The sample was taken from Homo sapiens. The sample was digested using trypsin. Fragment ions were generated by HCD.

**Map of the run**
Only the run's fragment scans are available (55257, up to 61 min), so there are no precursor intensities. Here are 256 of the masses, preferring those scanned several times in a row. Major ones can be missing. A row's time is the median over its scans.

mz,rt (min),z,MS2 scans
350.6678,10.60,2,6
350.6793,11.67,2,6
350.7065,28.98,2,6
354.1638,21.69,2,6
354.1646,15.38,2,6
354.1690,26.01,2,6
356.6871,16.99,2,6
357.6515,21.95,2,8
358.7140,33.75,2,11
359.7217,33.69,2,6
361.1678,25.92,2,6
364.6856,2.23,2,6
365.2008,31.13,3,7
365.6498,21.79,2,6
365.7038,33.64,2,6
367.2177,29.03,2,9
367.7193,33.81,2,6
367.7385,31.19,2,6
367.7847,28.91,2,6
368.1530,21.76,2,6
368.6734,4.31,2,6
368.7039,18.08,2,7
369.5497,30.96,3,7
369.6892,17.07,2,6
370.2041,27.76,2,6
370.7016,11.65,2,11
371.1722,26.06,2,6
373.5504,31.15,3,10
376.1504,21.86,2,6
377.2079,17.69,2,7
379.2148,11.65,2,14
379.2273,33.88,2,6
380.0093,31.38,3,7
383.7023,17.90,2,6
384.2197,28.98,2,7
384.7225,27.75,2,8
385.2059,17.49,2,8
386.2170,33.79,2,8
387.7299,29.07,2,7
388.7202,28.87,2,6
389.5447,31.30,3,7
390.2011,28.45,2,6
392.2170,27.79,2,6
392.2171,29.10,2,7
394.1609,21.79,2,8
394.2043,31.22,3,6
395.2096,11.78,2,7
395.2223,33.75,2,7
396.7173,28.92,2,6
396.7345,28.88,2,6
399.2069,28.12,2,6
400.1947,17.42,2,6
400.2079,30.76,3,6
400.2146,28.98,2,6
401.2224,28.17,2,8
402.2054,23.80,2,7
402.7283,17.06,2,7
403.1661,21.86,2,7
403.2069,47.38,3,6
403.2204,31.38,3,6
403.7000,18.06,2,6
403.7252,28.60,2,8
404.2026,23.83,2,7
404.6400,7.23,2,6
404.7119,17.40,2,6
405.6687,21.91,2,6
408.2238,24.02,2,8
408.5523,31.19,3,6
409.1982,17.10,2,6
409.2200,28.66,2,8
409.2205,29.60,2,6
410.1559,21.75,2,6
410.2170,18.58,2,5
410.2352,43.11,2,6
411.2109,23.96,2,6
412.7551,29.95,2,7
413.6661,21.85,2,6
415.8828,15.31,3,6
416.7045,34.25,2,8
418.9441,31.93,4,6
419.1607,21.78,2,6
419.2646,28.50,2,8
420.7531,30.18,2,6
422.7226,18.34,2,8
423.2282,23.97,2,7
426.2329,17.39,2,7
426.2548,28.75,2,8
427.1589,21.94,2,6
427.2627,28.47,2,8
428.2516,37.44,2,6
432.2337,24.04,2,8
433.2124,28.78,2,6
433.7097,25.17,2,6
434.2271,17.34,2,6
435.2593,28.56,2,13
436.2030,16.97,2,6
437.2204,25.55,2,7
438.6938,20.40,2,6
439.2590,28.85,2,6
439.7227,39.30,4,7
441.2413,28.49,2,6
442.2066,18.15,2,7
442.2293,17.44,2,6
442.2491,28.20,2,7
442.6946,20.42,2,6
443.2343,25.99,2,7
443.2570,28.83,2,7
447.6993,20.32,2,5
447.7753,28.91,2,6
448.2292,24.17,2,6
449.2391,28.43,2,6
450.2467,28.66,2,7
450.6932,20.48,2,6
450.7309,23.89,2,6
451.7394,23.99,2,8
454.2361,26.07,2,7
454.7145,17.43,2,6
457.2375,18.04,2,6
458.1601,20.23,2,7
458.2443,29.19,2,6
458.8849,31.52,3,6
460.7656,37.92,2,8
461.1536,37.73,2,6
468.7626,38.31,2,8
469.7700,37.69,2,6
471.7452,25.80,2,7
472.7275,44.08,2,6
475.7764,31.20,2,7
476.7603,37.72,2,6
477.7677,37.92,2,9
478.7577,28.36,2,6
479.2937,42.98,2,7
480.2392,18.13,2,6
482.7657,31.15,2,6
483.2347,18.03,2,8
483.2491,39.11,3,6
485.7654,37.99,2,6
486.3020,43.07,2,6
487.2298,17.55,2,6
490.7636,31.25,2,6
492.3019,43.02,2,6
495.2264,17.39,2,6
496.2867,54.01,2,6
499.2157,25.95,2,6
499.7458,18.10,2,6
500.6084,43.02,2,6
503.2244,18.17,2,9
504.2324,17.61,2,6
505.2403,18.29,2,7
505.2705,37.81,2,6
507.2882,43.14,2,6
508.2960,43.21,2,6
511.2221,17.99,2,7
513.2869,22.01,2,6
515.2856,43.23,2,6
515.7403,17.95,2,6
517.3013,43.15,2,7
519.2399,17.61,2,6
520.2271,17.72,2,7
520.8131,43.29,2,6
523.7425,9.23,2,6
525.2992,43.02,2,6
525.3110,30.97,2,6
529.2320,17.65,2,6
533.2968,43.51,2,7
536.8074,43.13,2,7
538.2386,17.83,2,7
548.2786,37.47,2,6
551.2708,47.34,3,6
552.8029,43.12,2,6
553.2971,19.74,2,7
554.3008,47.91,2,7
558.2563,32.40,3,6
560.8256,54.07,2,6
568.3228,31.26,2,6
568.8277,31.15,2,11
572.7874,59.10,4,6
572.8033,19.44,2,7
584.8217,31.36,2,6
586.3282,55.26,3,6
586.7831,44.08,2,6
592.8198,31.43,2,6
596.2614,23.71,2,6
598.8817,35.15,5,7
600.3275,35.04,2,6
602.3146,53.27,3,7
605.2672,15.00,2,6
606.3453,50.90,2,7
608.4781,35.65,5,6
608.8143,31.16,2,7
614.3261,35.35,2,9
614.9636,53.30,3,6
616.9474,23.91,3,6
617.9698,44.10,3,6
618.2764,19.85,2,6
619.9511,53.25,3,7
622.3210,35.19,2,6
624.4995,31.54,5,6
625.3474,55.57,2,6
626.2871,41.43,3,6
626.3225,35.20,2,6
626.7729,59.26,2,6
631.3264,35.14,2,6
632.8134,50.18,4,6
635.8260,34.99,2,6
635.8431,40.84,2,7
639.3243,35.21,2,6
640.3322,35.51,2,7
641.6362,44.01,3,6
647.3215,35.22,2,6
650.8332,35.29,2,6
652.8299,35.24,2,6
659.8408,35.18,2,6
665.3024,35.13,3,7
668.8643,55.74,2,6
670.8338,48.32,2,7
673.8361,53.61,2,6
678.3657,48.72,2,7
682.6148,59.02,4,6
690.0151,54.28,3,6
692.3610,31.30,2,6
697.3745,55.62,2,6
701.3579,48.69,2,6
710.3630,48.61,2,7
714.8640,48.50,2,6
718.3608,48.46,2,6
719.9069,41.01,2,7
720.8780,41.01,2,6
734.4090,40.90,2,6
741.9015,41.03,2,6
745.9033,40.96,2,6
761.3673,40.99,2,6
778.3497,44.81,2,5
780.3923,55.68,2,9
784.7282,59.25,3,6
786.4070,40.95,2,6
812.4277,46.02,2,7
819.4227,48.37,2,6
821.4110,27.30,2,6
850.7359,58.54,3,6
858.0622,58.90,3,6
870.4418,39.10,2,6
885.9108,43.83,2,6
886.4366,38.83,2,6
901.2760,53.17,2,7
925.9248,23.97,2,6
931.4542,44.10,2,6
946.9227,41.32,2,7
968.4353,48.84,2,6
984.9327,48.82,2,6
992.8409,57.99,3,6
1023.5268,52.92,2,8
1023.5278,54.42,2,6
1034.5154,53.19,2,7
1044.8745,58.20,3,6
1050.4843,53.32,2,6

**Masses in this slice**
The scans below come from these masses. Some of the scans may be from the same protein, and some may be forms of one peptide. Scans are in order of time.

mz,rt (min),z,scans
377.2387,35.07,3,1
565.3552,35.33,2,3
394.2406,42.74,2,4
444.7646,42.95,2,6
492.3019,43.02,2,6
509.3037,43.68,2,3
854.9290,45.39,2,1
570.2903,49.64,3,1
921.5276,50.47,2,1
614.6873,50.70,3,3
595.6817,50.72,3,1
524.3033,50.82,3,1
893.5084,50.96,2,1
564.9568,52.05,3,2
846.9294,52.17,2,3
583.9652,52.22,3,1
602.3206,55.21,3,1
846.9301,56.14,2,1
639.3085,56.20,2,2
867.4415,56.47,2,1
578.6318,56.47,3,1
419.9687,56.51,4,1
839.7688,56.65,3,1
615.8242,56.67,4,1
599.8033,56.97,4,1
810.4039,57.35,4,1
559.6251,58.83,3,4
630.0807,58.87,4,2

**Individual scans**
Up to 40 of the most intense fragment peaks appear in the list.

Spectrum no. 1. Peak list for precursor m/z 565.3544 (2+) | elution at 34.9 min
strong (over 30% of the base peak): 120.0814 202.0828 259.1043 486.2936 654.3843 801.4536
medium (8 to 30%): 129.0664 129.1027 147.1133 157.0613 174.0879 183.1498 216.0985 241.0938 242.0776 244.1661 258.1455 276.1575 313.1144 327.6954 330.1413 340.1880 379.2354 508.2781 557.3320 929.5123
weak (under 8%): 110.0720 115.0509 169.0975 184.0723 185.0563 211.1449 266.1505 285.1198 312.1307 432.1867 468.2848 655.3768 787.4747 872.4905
Assignments:
| m/z | ion |
|---|---|
| 129.1027 | y1-18 |
| 147.1133 | y1 |
| 244.1661 | y2 |
| 787.4747 | y7 |
What it could be:
1. KLTPIGYIPK, probability 55%
Protein: Phosphoenolpyruvate carboxykinase, cytosolic [GTP] (PCK1, P35558), if the peptide is right

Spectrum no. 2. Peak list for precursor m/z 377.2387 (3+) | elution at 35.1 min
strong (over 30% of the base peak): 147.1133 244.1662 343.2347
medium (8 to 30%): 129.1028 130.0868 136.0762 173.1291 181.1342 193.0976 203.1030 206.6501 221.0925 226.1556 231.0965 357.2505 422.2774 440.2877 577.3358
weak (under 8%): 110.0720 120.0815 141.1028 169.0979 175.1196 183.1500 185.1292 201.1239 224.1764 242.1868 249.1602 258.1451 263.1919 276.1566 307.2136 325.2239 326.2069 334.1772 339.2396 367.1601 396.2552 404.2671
Assignments:
| m/z | ion |
|---|---|
| 129.1028 | y1-18 |
| 130.0868 | y1-17 |
| 136.0762 | immonium Y |
| 147.1133 | y1 |
| 193.0976 | int GY-28 |
| 221.0925 | int GY |
| 224.1764 | b2-18 |
| 226.1556 | y2-18 |
| 242.1868 | b2 |
| 244.1662 | y2 |
| 325.2239 | b3-18 |
| 326.2069 | b3-17 |
| 334.1772 | int IGY |
| 339.2396 | y3-18 |
| 343.2347 | b3 |
| 357.2505 | y3 |
| 422.2774 | b4-18 |
| 440.2877 | b4 |
| 577.3358 | y5 |
What it could be:
1. KLTPIGYIPK, probability 99%
Protein: Phosphoenolpyruvate carboxykinase, cytosolic [GTP] (PCK1, P35558)

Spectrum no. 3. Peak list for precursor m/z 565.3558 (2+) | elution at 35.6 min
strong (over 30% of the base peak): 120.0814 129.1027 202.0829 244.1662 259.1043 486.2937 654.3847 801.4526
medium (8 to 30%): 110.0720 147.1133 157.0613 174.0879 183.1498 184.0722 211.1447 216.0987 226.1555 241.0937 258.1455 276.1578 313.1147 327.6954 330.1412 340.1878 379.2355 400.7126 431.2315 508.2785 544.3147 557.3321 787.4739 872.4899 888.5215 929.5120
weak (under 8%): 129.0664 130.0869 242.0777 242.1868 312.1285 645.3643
The same neutral mass as scan 2, in a different charge state. Shared peaks include that scan's b2, y1 and y2.
Assignments:
| m/z | ion |
|---|---|
| 129.1027 | y1-18 |
| 130.0869 | y1-17 |
| 147.1133 | y1 |
| 226.1555 | y2-18 |
| 242.1868 | b2 |
| 244.1662 | y2 |
| 787.4739 | y7 |
| 888.5215 | y8 |
What it could be:
1. KLTPIGYIPK, probability 80%
Protein: Phosphoenolpyruvate carboxykinase, cytosolic [GTP] (PCK1, P35558), if the peptide is right

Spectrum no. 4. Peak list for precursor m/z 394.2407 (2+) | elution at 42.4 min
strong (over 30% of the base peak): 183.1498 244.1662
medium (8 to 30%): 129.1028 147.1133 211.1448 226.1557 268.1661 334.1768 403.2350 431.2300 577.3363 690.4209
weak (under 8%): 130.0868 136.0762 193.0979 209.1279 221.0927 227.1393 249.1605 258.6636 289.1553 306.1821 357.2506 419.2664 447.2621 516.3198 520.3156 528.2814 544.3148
Compared with scan 2, the neutral mass is about 342.23 Da lighter. Shared peaks include that scan's y1, y2, y3 and y5.
Assignments:
| m/z | ion |
|---|---|
| 129.1028 | y1-18 |
| 130.0868 | y1-17 |
| 136.0762 | immonium Y |
| 147.1133 | y1 |
| 183.1498 | a2 |
| 193.0979 | int GY-28 |
| 211.1448 | b2 |
| 221.0927 | int GY |
| 226.1557 | y2-18 |
| 227.1393 | y2-17 |
| 244.1662 | y2 |
| 268.1661 | b3 |
| 334.1768 | int IGY |
| 357.2506 | y3 |
| 403.2350 | a4 |
| 431.2300 | b4 |
| 447.2621 | int IGYI |
| 516.3198 | a5 |
| 520.3156 | y4 |
| 544.3148 | b5 |
| 577.3363 | y5 |
| 690.4209 | y6 |
What it could be:
1. PIGYIPK, probability 99%
Protein: Phosphoenolpyruvate carboxykinase, cytosolic [GTP] (PCK1, P35558)

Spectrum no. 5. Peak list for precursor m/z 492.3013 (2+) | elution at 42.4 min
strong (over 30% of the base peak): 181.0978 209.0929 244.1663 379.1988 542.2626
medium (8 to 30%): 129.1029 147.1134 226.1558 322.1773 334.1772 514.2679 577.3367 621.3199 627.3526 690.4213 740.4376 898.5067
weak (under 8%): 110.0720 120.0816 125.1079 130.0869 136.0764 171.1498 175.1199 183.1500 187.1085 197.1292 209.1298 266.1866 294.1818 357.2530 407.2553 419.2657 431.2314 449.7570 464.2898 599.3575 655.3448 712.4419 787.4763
Against scan 2, the neutral mass is about 146.11 Da lighter. Recurring here: that scan's y1, y2, y3 and y5. Shifted by that mass: that scan's b3 to 197.1292 (b2 here), b4 to 294.1818 (b3 here).
Assignments:
| m/z | ion |
|---|---|
| 129.1029 | y1-18 |
| 130.0869 | y1-17 |
| 136.0764 | immonium Y |
| 147.1134 | y1 |
| 181.0978 | int T[-18.0106]P |
| 197.1292 | b2 |
| 226.1558 | y2-18 |
| 244.1663 | y2 |
| 266.1866 | a3 |
| 294.1818 | b3 |
| 334.1772 | int IGY |
| 357.2530 | y3 |
| 431.2314 | int PIGY |
| 464.2898 | b5 |
| 577.3367 | y5 |
| 599.3575 | a6 |
| 627.3526 | b6 |
| 690.4213 | y6 |
| 712.4419 | a7 |
| 740.4376 | b7 |
| 787.4763 | y7 |
What it could be:
1. LT[-18.0106]PIGYIPK, probability 90%
Protein: Phosphoenolpyruvate carboxykinase, cytosolic [GTP] (PCK1, P35558)

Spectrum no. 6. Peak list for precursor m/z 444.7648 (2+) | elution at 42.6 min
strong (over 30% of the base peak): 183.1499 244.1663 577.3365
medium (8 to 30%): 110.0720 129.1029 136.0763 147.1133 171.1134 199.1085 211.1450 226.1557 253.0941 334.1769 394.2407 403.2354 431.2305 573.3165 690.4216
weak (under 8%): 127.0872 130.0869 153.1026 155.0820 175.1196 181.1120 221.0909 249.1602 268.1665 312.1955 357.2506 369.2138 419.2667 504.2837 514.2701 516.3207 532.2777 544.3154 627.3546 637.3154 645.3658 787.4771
Against scan 4, this peptide measures about 101.05 Da heavier. The peaks in common include scan 4's y1, y2, y3, y5 and y6. Moved by the same mass: scan 4's b2 to 312.1955 (b3 here), b3 to 369.2138 (b4 here), b4 to 532.2777 (b5 here), b5 to 645.3658 (b6 here).
Assignments:
| m/z | ion |
|---|---|
| 129.1029 | y1-18 |
| 130.0869 | y1-17 |
| 136.0763 | immonium Y |
| 147.1133 | y1 |
| 171.1134 | a2 |
| 183.1499 | int PI-28 |
| 199.1085 | b2 |
| 211.1450 | int PI |
| 221.0909 | int GY |
| 226.1557 | y2-18 |
| 244.1663 | y2 |
| 268.1665 | int PIG |
| 312.1955 | b3 |
| 334.1769 | int IGY |
| 357.2506 | y3 |
| 369.2138 | b4 |
| 394.2407 | y7(2+) |
| 431.2305 | int PIGY |
| 504.2837 | a5 |
| 514.2701 | b5-18 |
| 532.2777 | b5 |
| 544.3154 | int PIGYI |
| 577.3365 | y5 |
| 627.3546 | b6-18 |
| 645.3658 | b6 |
| 690.4216 | y6 |
| 787.4771 | y7 |
What it could be:
1. TPIGYIPK, probability 99%
Protein: Phosphoenolpyruvate carboxykinase, cytosolic [GTP] (PCK1, P35558)

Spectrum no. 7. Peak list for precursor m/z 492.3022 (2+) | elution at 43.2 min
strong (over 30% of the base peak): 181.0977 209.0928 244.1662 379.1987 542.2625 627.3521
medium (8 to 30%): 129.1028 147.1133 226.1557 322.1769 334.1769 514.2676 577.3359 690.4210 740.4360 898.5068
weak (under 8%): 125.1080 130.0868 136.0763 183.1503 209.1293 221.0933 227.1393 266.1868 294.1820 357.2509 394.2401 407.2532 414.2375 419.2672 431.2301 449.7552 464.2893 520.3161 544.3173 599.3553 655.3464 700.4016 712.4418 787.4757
The same precursor as scan 5. Shared peaks include that scan's b6, b7, y1, y2, y3, y5, y6 and y7.
Assignments:
| m/z | ion |
|---|---|
| 129.1028 | y1-18 |
| 130.0868 | y1-17 |
| 136.0763 | immonium Y |
| 147.1133 | y1 |
| 181.0977 | int T[-18.0106]P |
| 221.0933 | int GY |
| 226.1557 | y2-18 |
| 227.1393 | y2-17 |
| 244.1662 | y2 |
| 266.1868 | a3 |
| 294.1820 | b3 |
| 334.1769 | int IGY |
| 357.2509 | y3 |
| 394.2401 | y7(2+) |
| 431.2301 | int PIGY |
| 464.2893 | b5 |
| 520.3161 | y4 |
| 544.3173 | int PIGYI |
| 577.3359 | y5 |
| 599.3553 | a6 |
| 627.3521 | b6 |
| 690.4210 | y6 |
| 712.4418 | a7 |
| 740.4360 | b7 |
| 787.4757 | y7 |
What it could be:
1. LT[-18.0106]PIGYIPK, probability 90%
Protein: Phosphoenolpyruvate carboxykinase, cytosolic [GTP] (PCK1, P35558)

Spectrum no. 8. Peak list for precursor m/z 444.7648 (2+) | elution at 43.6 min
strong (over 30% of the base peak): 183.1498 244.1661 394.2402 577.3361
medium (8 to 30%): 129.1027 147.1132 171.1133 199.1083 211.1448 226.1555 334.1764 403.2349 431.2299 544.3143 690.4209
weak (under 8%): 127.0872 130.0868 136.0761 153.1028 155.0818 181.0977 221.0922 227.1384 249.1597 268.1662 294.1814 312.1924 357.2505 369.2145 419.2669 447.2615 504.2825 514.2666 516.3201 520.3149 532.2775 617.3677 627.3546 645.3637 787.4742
The same precursor as scan 6. Shared peaks include scan 6's b6, y1, y2, y3, y5, y6, y7 and y7(2+).
Assignments:
| m/z | ion |
|---|---|
| 129.1027 | y1-18 |
| 130.0868 | y1-17 |
| 136.0761 | immonium Y |
| 147.1132 | y1 |
| 171.1133 | a2 |
| 181.0977 | b2-18 |
| 183.1498 | int PI-28 |
| 199.1083 | b2 |
| 211.1448 | int PI |
| 221.0922 | int GY |
| 226.1555 | y2-18 |
| 227.1384 | y2-17 |
| 244.1661 | y2 |
| 268.1662 | int PIG |
| 294.1814 | b3-18 |
| 312.1924 | b3 |
| 334.1764 | int IGY |
| 357.2505 | y3 |
| 369.2145 | b4 |
| 394.2402 | y7(2+) |
| 431.2299 | int PIGY |
| 447.2615 | int IGYI |
| 504.2825 | a5 |
| 514.2666 | b5-18 |
| 520.3149 | y4 |
| 532.2775 | b5 |
| 544.3143 | int PIGYI |
| 577.3361 | y5 |
| 617.3677 | a6 |
| 627.3546 | b6-18 |
| 645.3637 | b6 |
| 690.4209 | y6 |
| 787.4742 | y7 |
What it could be:
1. TPIGYIPK, probability 99%
Protein: Phosphoenolpyruvate carboxykinase, cytosolic [GTP] (PCK1, P35558)

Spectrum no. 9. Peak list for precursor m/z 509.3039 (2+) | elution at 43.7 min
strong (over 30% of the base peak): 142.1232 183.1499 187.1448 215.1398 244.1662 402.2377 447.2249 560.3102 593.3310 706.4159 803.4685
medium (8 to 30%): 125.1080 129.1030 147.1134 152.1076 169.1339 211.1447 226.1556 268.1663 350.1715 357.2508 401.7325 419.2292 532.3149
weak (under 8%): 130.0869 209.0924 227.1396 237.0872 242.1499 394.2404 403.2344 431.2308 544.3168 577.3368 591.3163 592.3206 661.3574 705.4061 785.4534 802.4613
Assignments: no assignments
What it could be: unidentified

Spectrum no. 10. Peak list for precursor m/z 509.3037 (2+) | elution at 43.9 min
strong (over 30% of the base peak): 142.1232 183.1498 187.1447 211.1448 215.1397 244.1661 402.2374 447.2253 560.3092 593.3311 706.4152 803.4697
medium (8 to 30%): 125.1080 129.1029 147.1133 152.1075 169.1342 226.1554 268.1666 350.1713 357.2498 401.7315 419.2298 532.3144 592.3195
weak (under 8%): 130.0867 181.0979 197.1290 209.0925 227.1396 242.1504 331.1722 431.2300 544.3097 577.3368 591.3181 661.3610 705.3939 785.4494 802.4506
Assignments: no assignments
What it could be: unknown

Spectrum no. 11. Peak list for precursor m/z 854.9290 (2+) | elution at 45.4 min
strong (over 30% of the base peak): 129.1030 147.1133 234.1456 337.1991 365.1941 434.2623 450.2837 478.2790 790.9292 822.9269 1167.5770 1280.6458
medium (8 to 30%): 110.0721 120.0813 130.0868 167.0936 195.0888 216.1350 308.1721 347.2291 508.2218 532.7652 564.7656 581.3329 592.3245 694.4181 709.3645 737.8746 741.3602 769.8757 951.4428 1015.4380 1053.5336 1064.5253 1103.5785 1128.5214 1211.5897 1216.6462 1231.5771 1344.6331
Assignments:
| m/z | ion |
|---|---|
| 110.0721 | immonium H |
| 120.0813 | immonium F |
| 129.1030 | y1-18 |
| 130.0868 | y1-17 |
| 147.1133 | y1 |
| 167.0936 | int GH-28 |
| 195.0888 | int GH |
| 216.1350 | y2-18 |
| 234.1456 | y2 |
| 308.1721 | int LGH |
| 337.1991 | a4 |
| 347.2291 | y3 |
| 365.1941 | b4 |
| 434.2623 | y4 |
| 450.2837 | a5 |
| 478.2790 | b5 |
| 508.2218 | b9(2+) |
| 564.7656 | b10(2+) |
| 581.3329 | y5 |
| 592.3245 | b6 |
| 694.4181 | y6 |
| 709.3645 | y12-64(2+) |
| 737.8746 | y13-64(2+) |
| 741.3602 | y12(2+) |
| 769.8757 | y13(2+) |
| 822.9269 | precursor-64(2+) |
| 951.4428 | b9-64 |
| 1015.4380 | b9 |
| 1053.5336 | y9-64 |
| 1064.5253 | b10-64 |
| 1128.5214 | b10 |
| 1167.5770 | y10-64 |
| 1211.5897 | b11-64 |
| 1231.5771 | y10 |
What it could be:
1. GLGHINM[+15.9949]M[+15.9949]ELFSISK, probability 99%
Protein: Phosphoenolpyruvate carboxykinase, cytosolic [GTP] (PCK1, P35558)

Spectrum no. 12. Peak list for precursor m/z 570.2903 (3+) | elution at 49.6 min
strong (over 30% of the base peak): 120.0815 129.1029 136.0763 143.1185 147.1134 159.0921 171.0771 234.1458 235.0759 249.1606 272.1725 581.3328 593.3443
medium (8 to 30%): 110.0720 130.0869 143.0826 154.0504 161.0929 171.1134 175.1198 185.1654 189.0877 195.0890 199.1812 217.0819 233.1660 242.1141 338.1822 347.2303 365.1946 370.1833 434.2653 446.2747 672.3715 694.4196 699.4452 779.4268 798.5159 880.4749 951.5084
Same neutral mass as scan 11, at another charge, but 4 min later. The peaks in common include scan 11's b4, y1, y2, y3, y4, y5 and y6.
Assignments:
| m/z | ion |
|---|---|
| 110.0720 | immonium H |
| 120.0815 | immonium F |
| 129.1029 | y1-18 |
| 130.0869 | y1-17 |
| 143.1185 | a2 |
| 147.1134 | y1 |
| 171.1134 | b2 |
| 234.1458 | y2 |
| 347.2303 | y3 |
| 365.1946 | b4 |
| 370.1833 | b7(2+) |
| 434.2653 | y4 |
| 581.3328 | y5 |
| 694.4196 | y6 |
What it could be:
1. GLGHINM[+15.9949]M[+15.9949]ELFSISK, probability 90%
Protein: Phosphoenolpyruvate carboxykinase, cytosolic [GTP] (PCK1, P35558)

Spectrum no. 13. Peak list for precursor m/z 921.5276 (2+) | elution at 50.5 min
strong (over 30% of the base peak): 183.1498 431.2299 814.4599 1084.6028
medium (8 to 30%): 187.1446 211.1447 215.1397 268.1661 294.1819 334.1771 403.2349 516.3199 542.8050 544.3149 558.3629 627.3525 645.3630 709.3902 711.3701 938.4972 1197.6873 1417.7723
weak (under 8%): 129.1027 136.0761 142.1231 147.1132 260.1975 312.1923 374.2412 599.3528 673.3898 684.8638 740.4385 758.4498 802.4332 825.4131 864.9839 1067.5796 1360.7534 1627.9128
Assignments:
| m/z | ion |
|---|---|
| 129.1027 | y1-18 |
| 136.0761 | immonium Y |
| 147.1132 | y1 |
| 183.1498 | int PI-28 |
| 187.1446 | a2 |
| 211.1447 | int PI |
| 215.1397 | b2 |
| 260.1975 | y2 |
| 268.1661 | int PIG |
| 294.1819 | b3-18 |
| 312.1923 | b3 |
| 334.1771 | int IGY |
| 374.2412 | y3 |
| 431.2299 | int PIGY |
| 542.8050 | y9(2+) |
| 544.3149 | int PIGYI |
| 558.3629 | y5 |
| 599.3528 | y10(2+) |
| 627.3525 | b6-18 |
| 645.3630 | b6 |
| 673.3898 | y6 |
| 709.3902 | y12(2+) |
| 711.3701 | int PK[+57.0215]EDAL |
| 740.4385 | b7-18 |
| 758.4498 | b7 |
| 802.4332 | y7 |
| 814.4599 | y14(2+) |
| 864.9839 | y15(2+) |
| 1067.5796 | y9-17 |
| 1084.6028 | y9 |
| 1197.6873 | y10 |
| 1360.7534 | y11 |
| 1417.7723 | y12 |
| 1627.9128 | y14 |
What it could be:
1. LTPIGYIPK[+57.0215]EDALNLK, probability 70%
Protein: Phosphoenolpyruvate carboxykinase, cytosolic [GTP] (PCK1, P35558), if the peptide is right

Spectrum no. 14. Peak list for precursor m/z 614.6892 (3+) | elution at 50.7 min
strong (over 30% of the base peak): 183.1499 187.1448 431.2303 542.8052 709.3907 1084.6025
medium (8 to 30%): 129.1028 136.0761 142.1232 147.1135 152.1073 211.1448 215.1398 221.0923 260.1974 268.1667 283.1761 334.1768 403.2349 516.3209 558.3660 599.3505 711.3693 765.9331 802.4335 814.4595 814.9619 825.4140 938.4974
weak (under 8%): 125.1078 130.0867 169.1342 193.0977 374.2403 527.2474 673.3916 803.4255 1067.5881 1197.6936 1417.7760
Assignments:
| m/z | ion |
|---|---|
| 129.1028 | y1-18 |
| 130.0867 | y1-17 |
| 136.0761 | immonium Y |
| 147.1135 | y1 |
| 183.1499 | int PI-28 |
| 187.1448 | a2 |
| 193.0977 | int GY-28 |
| 211.1448 | int PI |
| 215.1398 | b2 |
| 221.0923 | int GY |
| 260.1974 | y2 |
| 268.1667 | int PIG |
| 283.1761 | int PK[+57.0215] |
| 334.1768 | int IGY |
| 374.2403 | y3 |
| 431.2303 | int PIGY |
| 527.2474 | int PK[+57.0215]ED |
| 542.8052 | y9(2+) |
| 558.3660 | y5 |
| 599.3505 | y10(2+) |
| 673.3916 | y6 |
| 709.3907 | y12(2+) |
| 711.3693 | int PK[+57.0215]EDAL |
| 765.9331 | y13(2+) |
| 802.4335 | y7 |
| 814.4595 | y14(2+) |
| 814.9619 | y14(2+) iso1 |
| 1084.6025 | y9 |
| 1197.6936 | y10 |
| 1417.7760 | y12 |
What it could be:
1. LTPIGYIPK[+57.0215]EDALNLK, probability 75%
Protein: Phosphoenolpyruvate carboxykinase, cytosolic [GTP] (PCK1, P35558), if the peptide is right

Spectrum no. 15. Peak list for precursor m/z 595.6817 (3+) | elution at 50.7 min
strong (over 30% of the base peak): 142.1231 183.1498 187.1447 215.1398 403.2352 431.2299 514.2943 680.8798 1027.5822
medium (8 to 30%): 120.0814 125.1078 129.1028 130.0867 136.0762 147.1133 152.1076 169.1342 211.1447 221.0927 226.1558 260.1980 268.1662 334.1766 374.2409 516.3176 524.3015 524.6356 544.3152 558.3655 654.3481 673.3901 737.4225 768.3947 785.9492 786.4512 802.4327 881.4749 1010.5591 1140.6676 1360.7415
Assignments:
| m/z | ion |
|---|---|
| 129.1028 | y1-18 |
| 130.0867 | y1-17 |
| 136.0762 | immonium Y |
| 147.1133 | y1 |
| 183.1498 | int PI-28 |
| 187.1447 | a2 |
| 211.1447 | int PI |
| 215.1398 | b2 |
| 221.0927 | int GY |
| 226.1558 | int PK |
| 260.1980 | y2 |
| 268.1662 | int PIG |
| 334.1766 | int IGY |
| 374.2409 | y3 |
| 431.2299 | int PIGY |
| 514.2943 | y9(2+) |
| 524.3015 | y14(3+) |
| 524.6356 | y14(3+) iso1 |
| 544.3152 | int PIGYI |
| 558.3655 | y5 |
| 654.3481 | int PKEDAL |
| 673.3901 | y6 |
| 680.8798 | y12(2+) |
| 737.4225 | y13(2+) |
| 785.9492 | y14(2+) |
| 786.4512 | y14(2+) iso1 |
| 802.4327 | y7 |
| 1010.5591 | y9-17 |
| 1027.5822 | y9 |
| 1140.6676 | y10 |
| 1360.7415 | y12 |
What it could be:
1. LTPIGYIPKEDALNLK, probability 99%
Protein: Phosphoenolpyruvate carboxykinase, cytosolic [GTP] (PCK1, P35558)

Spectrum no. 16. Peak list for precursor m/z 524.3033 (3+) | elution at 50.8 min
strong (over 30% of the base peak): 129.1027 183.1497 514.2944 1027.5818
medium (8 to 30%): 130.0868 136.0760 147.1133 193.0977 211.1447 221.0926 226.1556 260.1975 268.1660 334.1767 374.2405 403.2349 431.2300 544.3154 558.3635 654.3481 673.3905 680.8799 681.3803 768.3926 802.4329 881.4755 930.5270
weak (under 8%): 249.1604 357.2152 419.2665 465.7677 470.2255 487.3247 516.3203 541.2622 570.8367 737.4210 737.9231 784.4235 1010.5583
Relative to scan 15, the neutral mass is about 214.14 Da lighter. The peaks in common include that scan's y3, y5, y6, y7, y9, y9(2+), y12(2+) and y13(2+).
Assignments:
| m/z | ion |
|---|---|
| 129.1027 | y1-18 |
| 130.0868 | y1-17 |
| 136.0760 | immonium Y |
| 147.1133 | y1 |
| 183.1497 | a2 |
| 193.0977 | int GY-28 |
| 211.1447 | b2 |
| 221.0926 | int GY |
| 226.1556 | int PK |
| 260.1975 | y2 |
| 268.1660 | b3 |
| 334.1767 | int IGY |
| 357.2152 | y3-17 |
| 374.2405 | y3 |
| 403.2349 | a4 |
| 431.2300 | b4 |
| 465.7677 | y8(2+) |
| 470.2255 | int PKED |
| 487.3247 | y4 |
| 514.2944 | y9(2+) |
| 516.3203 | a5 |
| 541.2622 | int PKEDA |
| 544.3154 | b5 |
| 558.3635 | y5 |
| 570.8367 | y10(2+) |
| 654.3481 | int PKEDAL |
| 673.3905 | y6 |
| 680.8799 | y12(2+) |
| 681.3803 | y12(2+) iso1 |
| 737.4210 | y13(2+) |
| 737.9231 | y13(2+) iso1 |
| 784.4235 | y7-18 |
| 802.4329 | y7 |
| 881.4755 | b8-17 |
| 930.5270 | y8 |
| 1010.5583 | y9-17 |
| 1027.5818 | y9 |
What it could be:
1. PIGYIPKEDALNLK, probability 99%
Protein: Phosphoenolpyruvate carboxykinase, cytosolic [GTP] (PCK1, P35558)

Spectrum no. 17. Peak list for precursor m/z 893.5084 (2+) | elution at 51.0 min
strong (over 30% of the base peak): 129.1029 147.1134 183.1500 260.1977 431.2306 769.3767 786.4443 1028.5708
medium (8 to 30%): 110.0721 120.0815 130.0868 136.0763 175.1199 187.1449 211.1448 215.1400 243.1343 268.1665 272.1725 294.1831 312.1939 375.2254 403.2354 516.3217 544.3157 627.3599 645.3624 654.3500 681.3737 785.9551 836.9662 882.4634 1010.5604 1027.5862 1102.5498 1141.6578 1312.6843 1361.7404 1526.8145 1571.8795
Compared with scan 15, this peptide measures about 0.98 Da heavier. The peaks in common include scan 15's b2, y1 and y2. Moved by the same mass, divided by the ion's charge: scan 15's y3 to 375.2254, y9 to 1028.5708, y10 to 1141.6578, y12 to 1361.7404, y12(2+) to 681.3737.
Assignments:
| m/z | ion |
|---|---|
| 129.1029 | y1-18 |
| 130.0868 | y1-17 |
| 136.0763 | immonium Y |
| 147.1134 | y1 |
| 183.1500 | int PI-28 |
| 187.1449 | a2 |
| 211.1448 | int PI |
| 215.1400 | b2 |
| 260.1977 | y2 |
| 268.1665 | int PIG |
| 294.1831 | b3-18 |
| 312.1939 | b3 |
| 375.2254 | y3 |
| 431.2306 | int PIGY |
| 544.3157 | int PIGYI |
| 627.3599 | b6-18 |
| 645.3624 | b6 |
| 654.3500 | int PKEDAL |
| 681.3737 | y12(2+) |
| 786.4443 | y14(2+) |
| 836.9662 | y15(2+) |
| 1010.5604 | y9-18 |
| 1028.5708 | y9 |
| 1141.6578 | y10 |
| 1361.7404 | y12 |
| 1526.8145 | b14 |
| 1571.8795 | y14 |
What it could be:
1. LTPIGYIPKEDALN[+0.9840]LK, probability 99%
Protein: Phosphoenolpyruvate carboxykinase, cytosolic [GTP] (PCK1, P35558)

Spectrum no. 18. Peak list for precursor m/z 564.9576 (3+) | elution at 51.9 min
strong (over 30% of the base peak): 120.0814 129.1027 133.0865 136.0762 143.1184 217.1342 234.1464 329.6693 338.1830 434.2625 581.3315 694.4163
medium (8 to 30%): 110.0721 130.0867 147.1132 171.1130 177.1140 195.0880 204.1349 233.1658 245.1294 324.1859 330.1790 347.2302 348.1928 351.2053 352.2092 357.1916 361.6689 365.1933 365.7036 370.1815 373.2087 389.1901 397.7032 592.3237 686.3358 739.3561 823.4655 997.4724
Against scan 11, the neutral mass is about 15.99 Da lighter. Shared peaks include scan 11's b4, b6, y1, y2, y3, y4, y5 and y6.
Assignments:
| m/z | ion |
|---|---|
| 110.0721 | immonium H |
| 120.0814 | immonium F |
| 129.1027 | y1-18 |
| 130.0867 | y1-17 |
| 143.1184 | a2 |
| 147.1132 | y1 |
| 171.1130 | b2 |
| 195.0880 | int GH |
| 234.1464 | y2 |
| 347.2302 | y3 |
| 348.1928 | int LFS |
| 361.6689 | b7-17(2+) |
| 365.1933 | b4 |
| 370.1815 | b7(2+) |
| 434.2625 | y4 |
| 581.3315 | y5 |
| 592.3237 | b6 |
| 694.4163 | y6 |
| 739.3561 | b7 |
| 823.4655 | y7 |
What it could be:
1. GLGHINM[+15.9949]MELFSISK, probability 98%
Protein: Phosphoenolpyruvate carboxykinase, cytosolic [GTP] (PCK1, P35558)

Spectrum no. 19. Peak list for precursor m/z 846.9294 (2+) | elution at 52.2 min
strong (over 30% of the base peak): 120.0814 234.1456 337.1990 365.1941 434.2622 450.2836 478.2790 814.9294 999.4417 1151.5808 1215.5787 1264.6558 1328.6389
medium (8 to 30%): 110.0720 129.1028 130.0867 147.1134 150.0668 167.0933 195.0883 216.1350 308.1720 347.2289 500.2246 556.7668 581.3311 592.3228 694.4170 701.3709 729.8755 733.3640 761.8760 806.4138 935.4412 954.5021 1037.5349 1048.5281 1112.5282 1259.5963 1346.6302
The same neutral mass as scan 18, in a different charge state and at about the same time. Recurring here: that scan's b4, b6, y1, y2, y3, y4, y5 and y6.
Assignments:
| m/z | ion |
|---|---|
| 110.0720 | immonium H |
| 120.0814 | immonium F |
| 129.1028 | y1-18 |
| 130.0867 | y1-17 |
| 147.1134 | y1 |
| 167.0933 | int GH-28 |
| 195.0883 | int GH |
| 216.1350 | y2-18 |
| 234.1456 | y2 |
| 308.1720 | int LGH |
| 337.1990 | a4 |
| 347.2289 | y3 |
| 365.1941 | b4 |
| 434.2622 | y4 |
| 450.2836 | a5 |
| 478.2790 | b5 |
| 500.2246 | b9(2+) |
| 556.7668 | b10(2+) |
| 581.3311 | y5 |
| 592.3228 | b6 |
| 694.4170 | y6 |
| 729.8755 | y13-64(2+) |
| 733.3640 | y12(2+) |
| 761.8760 | y13(2+) |
| 814.9294 | precursor-64(2+) |
| 935.4412 | b9-64 |
| 954.5021 | y8 |
| 999.4417 | b9 |
| 1037.5349 | y9-64 |
| 1048.5281 | b10-64 |
| 1112.5282 | b10 |
| 1151.5808 | y10-64 |
| 1215.5787 | y10 |
| 1259.5963 | b11 |
| 1346.6302 | b12 |
What it could be:
1. GLGHINM[+15.9949]MELFSISK, probability 95%
Protein: Phosphoenolpyruvate carboxykinase, cytosolic [GTP] (PCK1, P35558)

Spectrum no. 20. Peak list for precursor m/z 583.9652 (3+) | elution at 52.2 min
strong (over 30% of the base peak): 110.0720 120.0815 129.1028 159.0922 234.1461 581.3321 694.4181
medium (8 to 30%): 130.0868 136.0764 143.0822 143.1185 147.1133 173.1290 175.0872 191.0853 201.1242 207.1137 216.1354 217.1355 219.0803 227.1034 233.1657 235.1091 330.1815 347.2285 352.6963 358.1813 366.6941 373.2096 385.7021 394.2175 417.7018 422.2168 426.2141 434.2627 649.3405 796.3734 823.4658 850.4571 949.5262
Assignments:
| m/z | ion |
|---|---|
| 110.0720 | immonium H |
| 120.0815 | immonium F |
| 129.1028 | y1-18 |
| 130.0868 | y1-17 |
| 147.1133 | y1 |
| 173.1290 | int SI-28 |
| 201.1242 | int SI |
| 207.1137 | int FS-28 |
| 216.1354 | y2-18 |
| 234.1461 | y2 |
| 235.1091 | int FS |
| 347.2285 | y3 |
| 422.2168 | b4 |
| 434.2627 | y4 |
| 581.3321 | y5 |
| 649.3405 | b6 |
| 694.4181 | y6 |
| 796.3734 | b7 |
| 823.4658 | y7 |
What it could be:
1. [+57.0215]-GLGHINM[+15.9949]MELFSISK, probability 45%
2. GLGH[+57.0215]INM[+15.9949]MELFSISK, probability 20%
3. [+57.0215]-GLGHINMM[+15.9949]ELFSISK, probability 10%
Same sequence; the site is what is uncertain.
Protein: Phosphoenolpyruvate carboxykinase, cytosolic [GTP] (PCK1, P35558), if the peptide is right

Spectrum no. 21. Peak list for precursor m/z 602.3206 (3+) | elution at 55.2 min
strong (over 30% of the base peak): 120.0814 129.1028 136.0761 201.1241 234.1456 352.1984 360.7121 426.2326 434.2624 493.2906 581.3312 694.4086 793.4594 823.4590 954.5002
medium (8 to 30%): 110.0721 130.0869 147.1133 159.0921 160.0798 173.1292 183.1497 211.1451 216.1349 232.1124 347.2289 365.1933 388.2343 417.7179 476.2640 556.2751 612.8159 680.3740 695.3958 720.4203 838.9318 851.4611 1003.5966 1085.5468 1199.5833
Compared with scan 12, the neutral mass is about 96.09 Da heavier. Shared peaks include that scan's y1, y2, y3, y4 and y5.
Assignments:
| m/z | ion |
|---|---|
| 110.0721 | immonium H |
| 120.0814 | immonium F |
| 129.1028 | y1-18 |
| 130.0869 | y1-17 |
| 147.1133 | y1 |
| 173.1292 | int SI-28 |
| 201.1241 | int SI |
| 216.1349 | y2-18 |
| 234.1456 | y2 |
| 347.2289 | y3 |
| 352.1984 | b7-17(2+) |
| 360.7121 | b7(2+) |
| 365.1933 | int HIN |
| 417.7179 | b8-17(2+) |
| 426.2326 | b8(2+) |
| 434.2624 | y4 |
| 476.2640 | b5-17 |
| 493.2906 | b5 |
| 556.2751 | b10(2+) |
| 581.3312 | y5 |
| 612.8159 | b11(2+) |
| 720.4203 | b7 |
| 823.4590 | y7 |
| 838.9318 | y15(2+) |
| 851.4611 | b8 |
| 954.5002 | y8 |
| 1085.5468 | y9 |
| 1199.5833 | y10 |
What it could be:
1. KGLGHINMMELFSISK, probability 99%
Protein: Phosphoenolpyruvate carboxykinase, cytosolic [GTP] (PCK1, P35558)

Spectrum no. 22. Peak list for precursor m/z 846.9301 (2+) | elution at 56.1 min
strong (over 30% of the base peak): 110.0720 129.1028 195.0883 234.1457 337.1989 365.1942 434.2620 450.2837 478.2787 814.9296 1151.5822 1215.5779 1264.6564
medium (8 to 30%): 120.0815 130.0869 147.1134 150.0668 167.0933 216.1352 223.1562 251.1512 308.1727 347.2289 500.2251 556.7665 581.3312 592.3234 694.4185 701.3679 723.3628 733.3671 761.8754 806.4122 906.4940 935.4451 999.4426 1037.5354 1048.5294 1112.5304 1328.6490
Same precursor as scan 19, but 4 min later. A modification may sit on another residue here, which would move the fragments between the two sites. Shared peaks include that scan's y2, y3, y4, y5, y6, y10, y12(2+) and y13(2+).
Assignments:
| m/z | ion |
|---|---|
| 110.0720 | immonium H |
| 120.0815 | immonium F |
| 129.1028 | y1-18 |
| 130.0869 | y1-17 |
| 147.1134 | y1 |
| 167.0933 | int GH-28 |
| 195.0883 | int GH |
| 216.1352 | y2-18 |
| 223.1562 | int HI-28 |
| 234.1457 | y2 |
| 251.1512 | int HI |
| 308.1727 | int LGH |
| 337.1989 | a4 |
| 347.2289 | y3 |
| 365.1942 | b4 |
| 434.2620 | y4 |
| 450.2837 | a5 |
| 478.2787 | b5 |
| 500.2251 | b9(2+) |
| 556.7665 | b10(2+) |
| 581.3312 | y5 |
| 592.3234 | b6 |
| 694.4185 | y6 |
| 701.3679 | y12-64(2+) |
| 723.3628 | b7 |
| 733.3671 | y12(2+) |
| 761.8754 | y13(2+) |
| 814.9296 | precursor-64(2+) |
| 906.4940 | y8-64 |
| 935.4451 | b9-64 |
| 999.4426 | b9 |
| 1037.5354 | y9-64 |
| 1048.5294 | b10-64 |
| 1112.5304 | b10 |
| 1151.5822 | y10-64 |
| 1215.5779 | y10 |
| 1264.6564 | y11-64 |
What it could be:
1. GLGHINMM[+15.9949]ELFSISK, probability 90%
2. GLGHINM[+15.9949]MELFSISK, probability 5%
Same sequence; the site is what is uncertain.
Protein: Phosphoenolpyruvate carboxykinase, cytosolic [GTP] (PCK1, P35558)

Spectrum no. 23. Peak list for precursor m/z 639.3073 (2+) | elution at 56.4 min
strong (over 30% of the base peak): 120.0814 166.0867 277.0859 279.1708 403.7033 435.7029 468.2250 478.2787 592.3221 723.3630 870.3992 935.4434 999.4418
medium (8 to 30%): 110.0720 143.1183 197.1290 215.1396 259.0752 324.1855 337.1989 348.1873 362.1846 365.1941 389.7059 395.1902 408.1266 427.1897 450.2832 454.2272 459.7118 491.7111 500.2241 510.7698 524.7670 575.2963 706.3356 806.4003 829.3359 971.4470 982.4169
Compared with scan 19, this peptide measures about 415.24 Da lighter. The peaks in common include that scan's b4, b5, b6, b9 and b9(2+). Shifted by that mass: scan 19's y5 to 166.0867 (y1 here), y6 to 279.1708 (y2 here).
Assignments:
| m/z | ion |
|---|---|
| 110.0720 | immonium H |
| 120.0814 | immonium F |
| 143.1183 | a2 |
| 166.0867 | y1 |
| 259.0752 | int M[+15.9949]E-18 |
| 277.0859 | int M[+15.9949]E |
| 279.1708 | y2 |
| 337.1989 | a4 |
| 362.1846 | b7(2+) |
| 365.1941 | b4 |
| 408.1266 | int MM[+15.9949]E |
| 427.1897 | b8-17(2+) |
| 435.7029 | b8(2+) |
| 450.2832 | a5 |
| 478.2787 | b5 |
| 491.7111 | b9-17(2+) |
| 500.2241 | b9(2+) |
| 575.2963 | b6-17 |
| 592.3221 | b6 |
| 706.3356 | b7-17 |
| 723.3630 | b7 |
| 806.4003 | b8-64 |
| 870.3992 | b8 |
| 935.4434 | b9-64 |
| 971.4470 | a9 |
| 982.4169 | b9-17 |
| 999.4418 | b9 |
What it could be:
1. GLGHINMM[+15.9949]ELF, probability 99%
Protein: Phosphoenolpyruvate carboxykinase, cytosolic [GTP] (PCK1, P35558)

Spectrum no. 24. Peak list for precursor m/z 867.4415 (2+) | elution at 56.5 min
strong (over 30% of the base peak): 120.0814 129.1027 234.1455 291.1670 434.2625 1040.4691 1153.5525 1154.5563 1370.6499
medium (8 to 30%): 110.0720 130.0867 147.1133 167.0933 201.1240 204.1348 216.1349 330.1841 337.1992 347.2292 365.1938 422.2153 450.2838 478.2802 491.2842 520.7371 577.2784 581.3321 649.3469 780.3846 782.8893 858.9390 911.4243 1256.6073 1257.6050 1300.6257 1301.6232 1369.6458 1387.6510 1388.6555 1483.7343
Assignments: no assignments
What it could be: no reliable match

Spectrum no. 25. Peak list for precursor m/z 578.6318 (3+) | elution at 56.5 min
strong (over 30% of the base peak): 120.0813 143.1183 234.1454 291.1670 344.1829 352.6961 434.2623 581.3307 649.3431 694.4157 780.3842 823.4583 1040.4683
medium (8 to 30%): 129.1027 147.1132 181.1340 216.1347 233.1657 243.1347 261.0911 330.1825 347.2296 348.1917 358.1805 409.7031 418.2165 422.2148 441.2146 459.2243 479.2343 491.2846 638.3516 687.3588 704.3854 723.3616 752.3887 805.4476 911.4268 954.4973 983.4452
Assignments:
| m/z | ion |
|---|---|
| 120.0813 | immonium F |
| 129.1027 | y1-18 |
| 143.1183 | a2 |
| 147.1132 | y1 |
| 216.1347 | y2-18 |
| 234.1454 | y2 |
| 243.1347 | int EL |
| 261.0911 | int ME |
| 291.1670 | y5(2+) |
| 330.1825 | int LFS-18 |
| 347.2296 | y3 |
| 348.1917 | int LFS |
| 422.2148 | b4 |
| 434.2623 | y4 |
| 479.2343 | int GH[+57.0215]IN |
| 581.3307 | y5 |
| 649.3431 | b6 |
| 694.4157 | y6 |
| 752.3887 | a7 |
| 780.3842 | b7 |
| 805.4476 | y7-18 |
| 823.4583 | y7 |
| 911.4268 | b8 |
| 954.4973 | y8 |
| 1040.4683 | b9 |
What it could be:
1. GLGH[+57.0215]INMMELFSISK, probability 45%
2. [+57.0215]-GLGHINMMELFSISK, probability 25%
Same sequence; the site is what is uncertain.
Protein: Phosphoenolpyruvate carboxykinase, cytosolic [GTP] (PCK1, P35558), if the peptide is right

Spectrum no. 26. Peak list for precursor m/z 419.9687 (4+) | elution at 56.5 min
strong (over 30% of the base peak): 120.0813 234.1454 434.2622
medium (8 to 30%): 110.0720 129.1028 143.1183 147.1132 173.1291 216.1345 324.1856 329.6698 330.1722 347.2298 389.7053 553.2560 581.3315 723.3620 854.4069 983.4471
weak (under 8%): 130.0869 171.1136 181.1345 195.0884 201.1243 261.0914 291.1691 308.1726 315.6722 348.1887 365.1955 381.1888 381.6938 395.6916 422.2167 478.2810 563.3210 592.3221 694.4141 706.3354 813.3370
Compared with scan 19, this peptide measures about 16.00 Da lighter. Recurring here: scan 19's b5, b6, y1, y2, y3, y4, y5 and y6. Moved by the same mass: that scan's b9 to 983.4471.
Assignments:
| m/z | ion |
|---|---|
| 110.0720 | immonium H |
| 120.0813 | immonium F |
| 129.1028 | y1-18 |
| 130.0869 | y1-17 |
| 143.1183 | a2 |
| 147.1132 | y1 |
| 171.1136 | b2 |
| 173.1291 | int SI-28 |
| 195.0884 | int GH |
| 201.1243 | int SI |
| 216.1345 | y2-18 |
| 234.1454 | y2 |
| 261.0914 | int ME |
| 291.1691 | y5(2+) |
| 308.1726 | int LGH |
| 347.2298 | y3 |
| 365.1955 | b4 |
| 422.2167 | int GHIN |
| 434.2622 | y4 |
| 478.2810 | b5 |
| 563.3210 | y5-18 |
| 581.3315 | y5 |
| 592.3221 | b6 |
| 694.4141 | y6 |
| 706.3354 | b7-17 |
| 723.3620 | b7 |
| 854.4069 | b8 |
| 983.4471 | b9 |
What it could be:
1. GLGHINMMELFSISK, probability 99%
Protein: Phosphoenolpyruvate carboxykinase, cytosolic [GTP] (PCK1, P35558)

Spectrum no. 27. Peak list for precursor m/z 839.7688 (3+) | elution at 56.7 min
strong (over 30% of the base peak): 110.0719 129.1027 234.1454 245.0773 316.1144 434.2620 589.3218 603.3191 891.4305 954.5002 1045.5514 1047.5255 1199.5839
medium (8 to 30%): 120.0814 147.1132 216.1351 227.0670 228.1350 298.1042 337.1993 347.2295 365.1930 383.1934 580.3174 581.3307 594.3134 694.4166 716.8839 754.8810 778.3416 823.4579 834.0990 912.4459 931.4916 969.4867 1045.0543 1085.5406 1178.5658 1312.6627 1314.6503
Assignments:
| m/z | ion |
|---|---|
| 110.0719 | immonium H |
| 120.0814 | immonium F |
| 129.1027 | y1-18 |
| 147.1132 | y1 |
| 216.1351 | y2-18 |
| 227.0670 | b2-18 |
| 228.1350 | int LN |
| 234.1454 | y2 |
| 245.0773 | b2 |
| 298.1042 | b3-18 |
| 316.1144 | b3 |
| 347.2295 | y3 |
| 365.1930 | int HIN |
| 434.2620 | y4 |
| 581.3307 | y5 |
| 594.3134 | b11-18(2+) |
| 603.3191 | b11(2+) |
| 694.4166 | y6 |
| 716.8839 | b13(2+) |
| 823.4579 | y7 |
| 834.0990 | precursor-17(3+) |
| 912.4459 | b16(2+) |
| 931.4916 | y16(2+) |
| 954.5002 | y8 |
| 1045.0543 | y18(2+) |
| 1045.5514 | y18(2+) iso1 |
| 1085.5406 | y9 |
| 1199.5839 | y10 |
| 1312.6627 | y11 |
What it could be:
1. EDALNLK[+57.0215]GLGHINMMELFSISK, probability 50%
2. EDALNLKGLGH[+57.0215]INMMELFSISK, probability 20%
Same sequence; the site is what is uncertain.
Protein: Phosphoenolpyruvate carboxykinase, cytosolic [GTP] (PCK1, P35558), if the peptide is right

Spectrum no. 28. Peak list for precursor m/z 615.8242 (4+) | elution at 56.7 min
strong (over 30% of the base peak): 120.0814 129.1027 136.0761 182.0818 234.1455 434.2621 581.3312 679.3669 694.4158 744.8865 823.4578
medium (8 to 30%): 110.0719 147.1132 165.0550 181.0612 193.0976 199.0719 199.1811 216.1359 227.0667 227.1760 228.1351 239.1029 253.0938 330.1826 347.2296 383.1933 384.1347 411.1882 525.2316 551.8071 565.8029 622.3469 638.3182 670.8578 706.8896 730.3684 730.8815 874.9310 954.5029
Relative to scan 21, this peptide measures about 655.33 Da heavier. Shared peaks include that scan's y1, y2, y3, y4, y5, y7 and y8.
Assignments:
| m/z | ion |
|---|---|
| 110.0719 | immonium H |
| 120.0814 | immonium F |
| 129.1027 | y1-18 |
| 147.1132 | y1 |
| 216.1359 | y2-18 |
| 227.0667 | b2-18 |
| 228.1351 | int LN |
| 234.1455 | y2 |
| 347.2296 | y3 |
| 411.1882 | b4-18 |
| 434.2621 | y4 |
| 525.2316 | b5-18 |
| 565.8029 | b11-18(2+) |
| 581.3312 | y5 |
| 622.3469 | b12-18(2+) |
| 638.3182 | b6-18 |
| 679.3669 | b13-18(2+) |
| 694.4158 | y6 |
| 744.8865 | b14-18(2+) |
| 823.4578 | y7 |
| 874.9310 | b16-18(2+) |
| 954.5029 | y8 |
What it could be:
1. EDALNLKGLGHINMMELFSISK, probability 90%
Protein: Phosphoenolpyruvate carboxykinase, cytosolic [GTP] (PCK1, P35558)

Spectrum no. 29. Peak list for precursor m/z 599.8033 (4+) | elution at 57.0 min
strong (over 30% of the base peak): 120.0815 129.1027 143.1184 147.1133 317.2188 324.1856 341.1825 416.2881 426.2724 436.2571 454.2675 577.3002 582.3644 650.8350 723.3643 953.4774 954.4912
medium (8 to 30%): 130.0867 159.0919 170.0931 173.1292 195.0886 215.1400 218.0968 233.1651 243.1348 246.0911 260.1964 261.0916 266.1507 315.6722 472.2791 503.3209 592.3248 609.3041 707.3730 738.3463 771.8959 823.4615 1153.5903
Compared with scan 26, the neutral mass is about 719.34 Da heavier. The peaks in common include scan 26's b6, b7 and y1. Shifted by that mass, divided by the ion's charge: that scan's y2 to 953.4774 (y7 here), y4 to 1153.5903 (y9 here), y5(2+) to 650.8350 (y10(2+) here).
Assignments:
| m/z | ion |
|---|---|
| 120.0815 | immonium F |
| 129.1027 | y1-18 |
| 130.0867 | y1-17 |
| 143.1184 | a2 |
| 147.1133 | y1 |
| 159.0919 | immonium W |
| 577.3002 | y9(2+) |
| 592.3248 | b6 |
| 609.3041 | y4 |
| 650.8350 | y10(2+) |
| 707.3730 | y11(2+) |
| 723.3643 | b7 |
| 738.3463 | y5 |
| 771.8959 | y12(2+) |
| 953.4774 | y7 |
| 1153.5903 | y9 |
What it could be:
1. GLGHINMMELFSISKEFWEK, probability 99%
Protein: Phosphoenolpyruvate carboxykinase, cytosolic [GTP] (PCK1, P35558)

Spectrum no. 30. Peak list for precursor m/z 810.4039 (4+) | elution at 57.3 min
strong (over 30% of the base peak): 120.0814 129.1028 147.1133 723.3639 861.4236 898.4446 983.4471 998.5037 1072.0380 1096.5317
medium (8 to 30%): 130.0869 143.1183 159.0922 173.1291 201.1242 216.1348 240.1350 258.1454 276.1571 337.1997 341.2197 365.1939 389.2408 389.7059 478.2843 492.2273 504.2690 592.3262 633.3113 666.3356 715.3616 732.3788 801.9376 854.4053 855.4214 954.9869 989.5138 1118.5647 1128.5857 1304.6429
Compared with scan 29, the neutral mass is about 842.40 Da heavier. Recurring here: that scan's b6, b7 and y1. Moved by the same mass, divided by the ion's charge: that scan's y9(2+) to 998.5037 (y16(2+) here), y10(2+) to 1072.0380 (y17(2+) here), y11(2+) to 1128.5857 (y18(2+) here).
Assignments:
| m/z | ion |
|---|---|
| 120.0814 | immonium F |
| 129.1028 | y1-18 |
| 130.0869 | y1-17 |
| 143.1183 | a2 |
| 147.1133 | y1 |
| 159.0922 | immonium W |
| 173.1291 | int SI-28 |
| 201.1242 | int SI |
| 216.1348 | int SK |
| 258.1454 | y2-18 |
| 276.1571 | y2 |
| 337.1997 | a4 |
| 365.1939 | b4 |
| 389.2408 | y3 |
| 478.2843 | b5 |
| 492.2273 | b9(2+) |
| 504.2690 | y4 |
| 592.3262 | b6 |
| 633.3113 | y5 |
| 723.3639 | b7 |
| 732.3788 | y6 |
| 854.4053 | b8 |
| 861.4236 | y7 |
| 898.4446 | y14(2+) |
| 954.9869 | y15(2+) |
| 983.4471 | b9 |
| 989.5138 | y8 |
| 998.5037 | y16(2+) |
| 1072.0380 | y17(2+) |
| 1096.5317 | b10 |
| 1118.5647 | y9 |
| 1128.5857 | y18(2+) |
| 1304.6429 | y10 |
What it could be:
1. GLGHINMMELFSISKEFWEKEVEDIEK, probability 99%
Protein: Phosphoenolpyruvate carboxykinase, cytosolic [GTP] (PCK1, P35558)

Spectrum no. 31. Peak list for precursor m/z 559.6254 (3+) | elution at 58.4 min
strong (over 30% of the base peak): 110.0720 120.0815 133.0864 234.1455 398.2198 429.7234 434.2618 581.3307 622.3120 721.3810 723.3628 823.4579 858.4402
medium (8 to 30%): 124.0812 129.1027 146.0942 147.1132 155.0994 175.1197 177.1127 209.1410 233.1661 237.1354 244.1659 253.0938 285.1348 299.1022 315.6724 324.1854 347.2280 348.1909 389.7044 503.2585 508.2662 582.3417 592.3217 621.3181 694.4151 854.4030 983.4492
The same neutral mass as scan 26, at another charge, but 2 min later. The peaks in common include that scan's b8, b9, y1, y2, y3, y4, y5 and y6.
Assignments:
| m/z | ion |
|---|---|
| 110.0720 | immonium H |
| 120.0815 | immonium F |
| 129.1027 | y1-18 |
| 147.1132 | y1 |
| 234.1455 | y2 |
| 347.2280 | y3 |
| 348.1909 | int LFS |
| 434.2618 | y4 |
| 581.3307 | y5 |
| 592.3217 | b6 |
| 694.4151 | y6 |
| 723.3628 | b7 |
| 823.4579 | y7 |
| 854.4030 | b8 |
| 983.4492 | b9 |
What it could be:
1. GLGHINMMELFSISK, probability 99%
Protein: Phosphoenolpyruvate carboxykinase, cytosolic [GTP] (PCK1, P35558)

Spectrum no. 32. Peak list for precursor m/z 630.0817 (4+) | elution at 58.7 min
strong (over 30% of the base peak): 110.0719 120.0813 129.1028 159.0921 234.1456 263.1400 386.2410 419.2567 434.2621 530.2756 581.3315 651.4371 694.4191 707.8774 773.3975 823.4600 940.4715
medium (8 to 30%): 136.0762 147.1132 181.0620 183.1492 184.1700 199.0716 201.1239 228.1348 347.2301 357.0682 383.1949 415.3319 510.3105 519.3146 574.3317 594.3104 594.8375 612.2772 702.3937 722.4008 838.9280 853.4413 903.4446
Assignments:
| m/z | ion |
|---|---|
| 110.0719 | immonium H |
| 120.0813 | immonium F |
| 129.1028 | y1-18 |
| 147.1132 | y1 |
| 201.1239 | int SI |
| 228.1348 | int LN |
| 234.1456 | y2 |
| 347.2301 | y3 |
| 434.2621 | y4 |
| 581.3315 | y5 |
| 594.3104 | b11-18(2+) |
| 694.4191 | y6 |
| 707.8774 | b13-18(2+) |
| 773.3975 | b14-18(2+) |
| 823.4600 | y7 |
| 838.9280 | y15(2+) |
| 903.4446 | b16-18(2+) |
What it could be:
1. EDALNLK[+57.0215]GLGHINMMELFSISK, probability 15%
2. [+57.0215]-EDALNLKGLGHINMMELFSISK, probability 10%
Same sequence; the site is what is uncertain.
Protein: Phosphoenolpyruvate carboxykinase, cytosolic [GTP] (PCK1, P35558), if the peptide is right

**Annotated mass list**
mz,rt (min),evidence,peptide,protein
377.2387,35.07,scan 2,KLTPIGYIPK,PCK1
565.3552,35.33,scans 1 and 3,KLTPIGYIPK (uncertain),"PCK1, if the peptide is right"
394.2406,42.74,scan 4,PIGYIPK,PCK1
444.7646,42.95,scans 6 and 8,TPIGYIPK,PCK1
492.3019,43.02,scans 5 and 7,LT[-18.0106]PIGYIPK,PCK1
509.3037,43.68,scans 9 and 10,no label,-
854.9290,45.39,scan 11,GLGHINM[+15.9949]M[+15.9949]ELFSISK,PCK1
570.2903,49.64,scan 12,GLGHINM[+15.9949]M[+15.9949]ELFSISK,PCK1
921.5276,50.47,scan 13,LTPIGYIPK[+57.0215]EDALNLK (uncertain),"PCK1, if the peptide is right"
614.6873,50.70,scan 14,LTPIGYIPK[+57.0215]EDALNLK (uncertain),"PCK1, if the peptide is right"
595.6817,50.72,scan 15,LTPIGYIPKEDALNLK,PCK1
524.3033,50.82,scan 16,PIGYIPKEDALNLK,PCK1
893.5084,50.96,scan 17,LTPIGYIPKEDALN[+0.9840]LK,PCK1
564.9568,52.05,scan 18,GLGHINM[+15.9949]MELFSISK,PCK1
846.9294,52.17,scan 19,GLGHINM[+15.9949]MELFSISK,PCK1
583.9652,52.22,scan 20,[+57.0215]-GLGHINM[+15.9949]MELFSISK (only a guess),"PCK1, if the peptide is right"
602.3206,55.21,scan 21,KGLGHINMMELFSISK,PCK1
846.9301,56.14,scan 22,GLGHINMM[+15.9949]ELFSISK (site uncertain),PCK1
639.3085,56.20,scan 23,GLGHINMM[+15.9949]ELF,PCK1
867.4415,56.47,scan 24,no label,-
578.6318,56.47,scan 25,GLGH[+57.0215]INMMELFSISK (only a guess),"PCK1, if the peptide is right"
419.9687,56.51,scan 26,GLGHINMMELFSISK,PCK1
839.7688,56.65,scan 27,EDALNLK[+57.0215]GLGHINMMELFSISK (only a guess),"PCK1, if the peptide is right"
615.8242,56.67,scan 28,EDALNLKGLGHINMMELFSISK,PCK1
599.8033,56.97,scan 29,GLGHINMMELFSISKEFWEK,PCK1
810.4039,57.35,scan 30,GLGHINMMELFSISKEFWEKEVEDIEK,PCK1
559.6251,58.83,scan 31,GLGHINMMELFSISK,PCK1
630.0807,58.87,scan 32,EDALNLK[+57.0215]GLGHINMMELFSISK (only a guess),"PCK1, if the peptide is right"

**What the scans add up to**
- Scans 2, 4, 5, 6, 7, 8, 11, 12, 15, 16, 17, 18, 19, 21, 22, 23, 26, 28, 29, 30 and 31: 12 peptides of Phosphoenolpyruvate carboxykinase, cytosolic [GTP] (PCK1, P35558). These scans cover residues 551-594 of its 622 residues. Scans 1, 3, 13, 14, 20, 25, 27 and 32 may belong here too.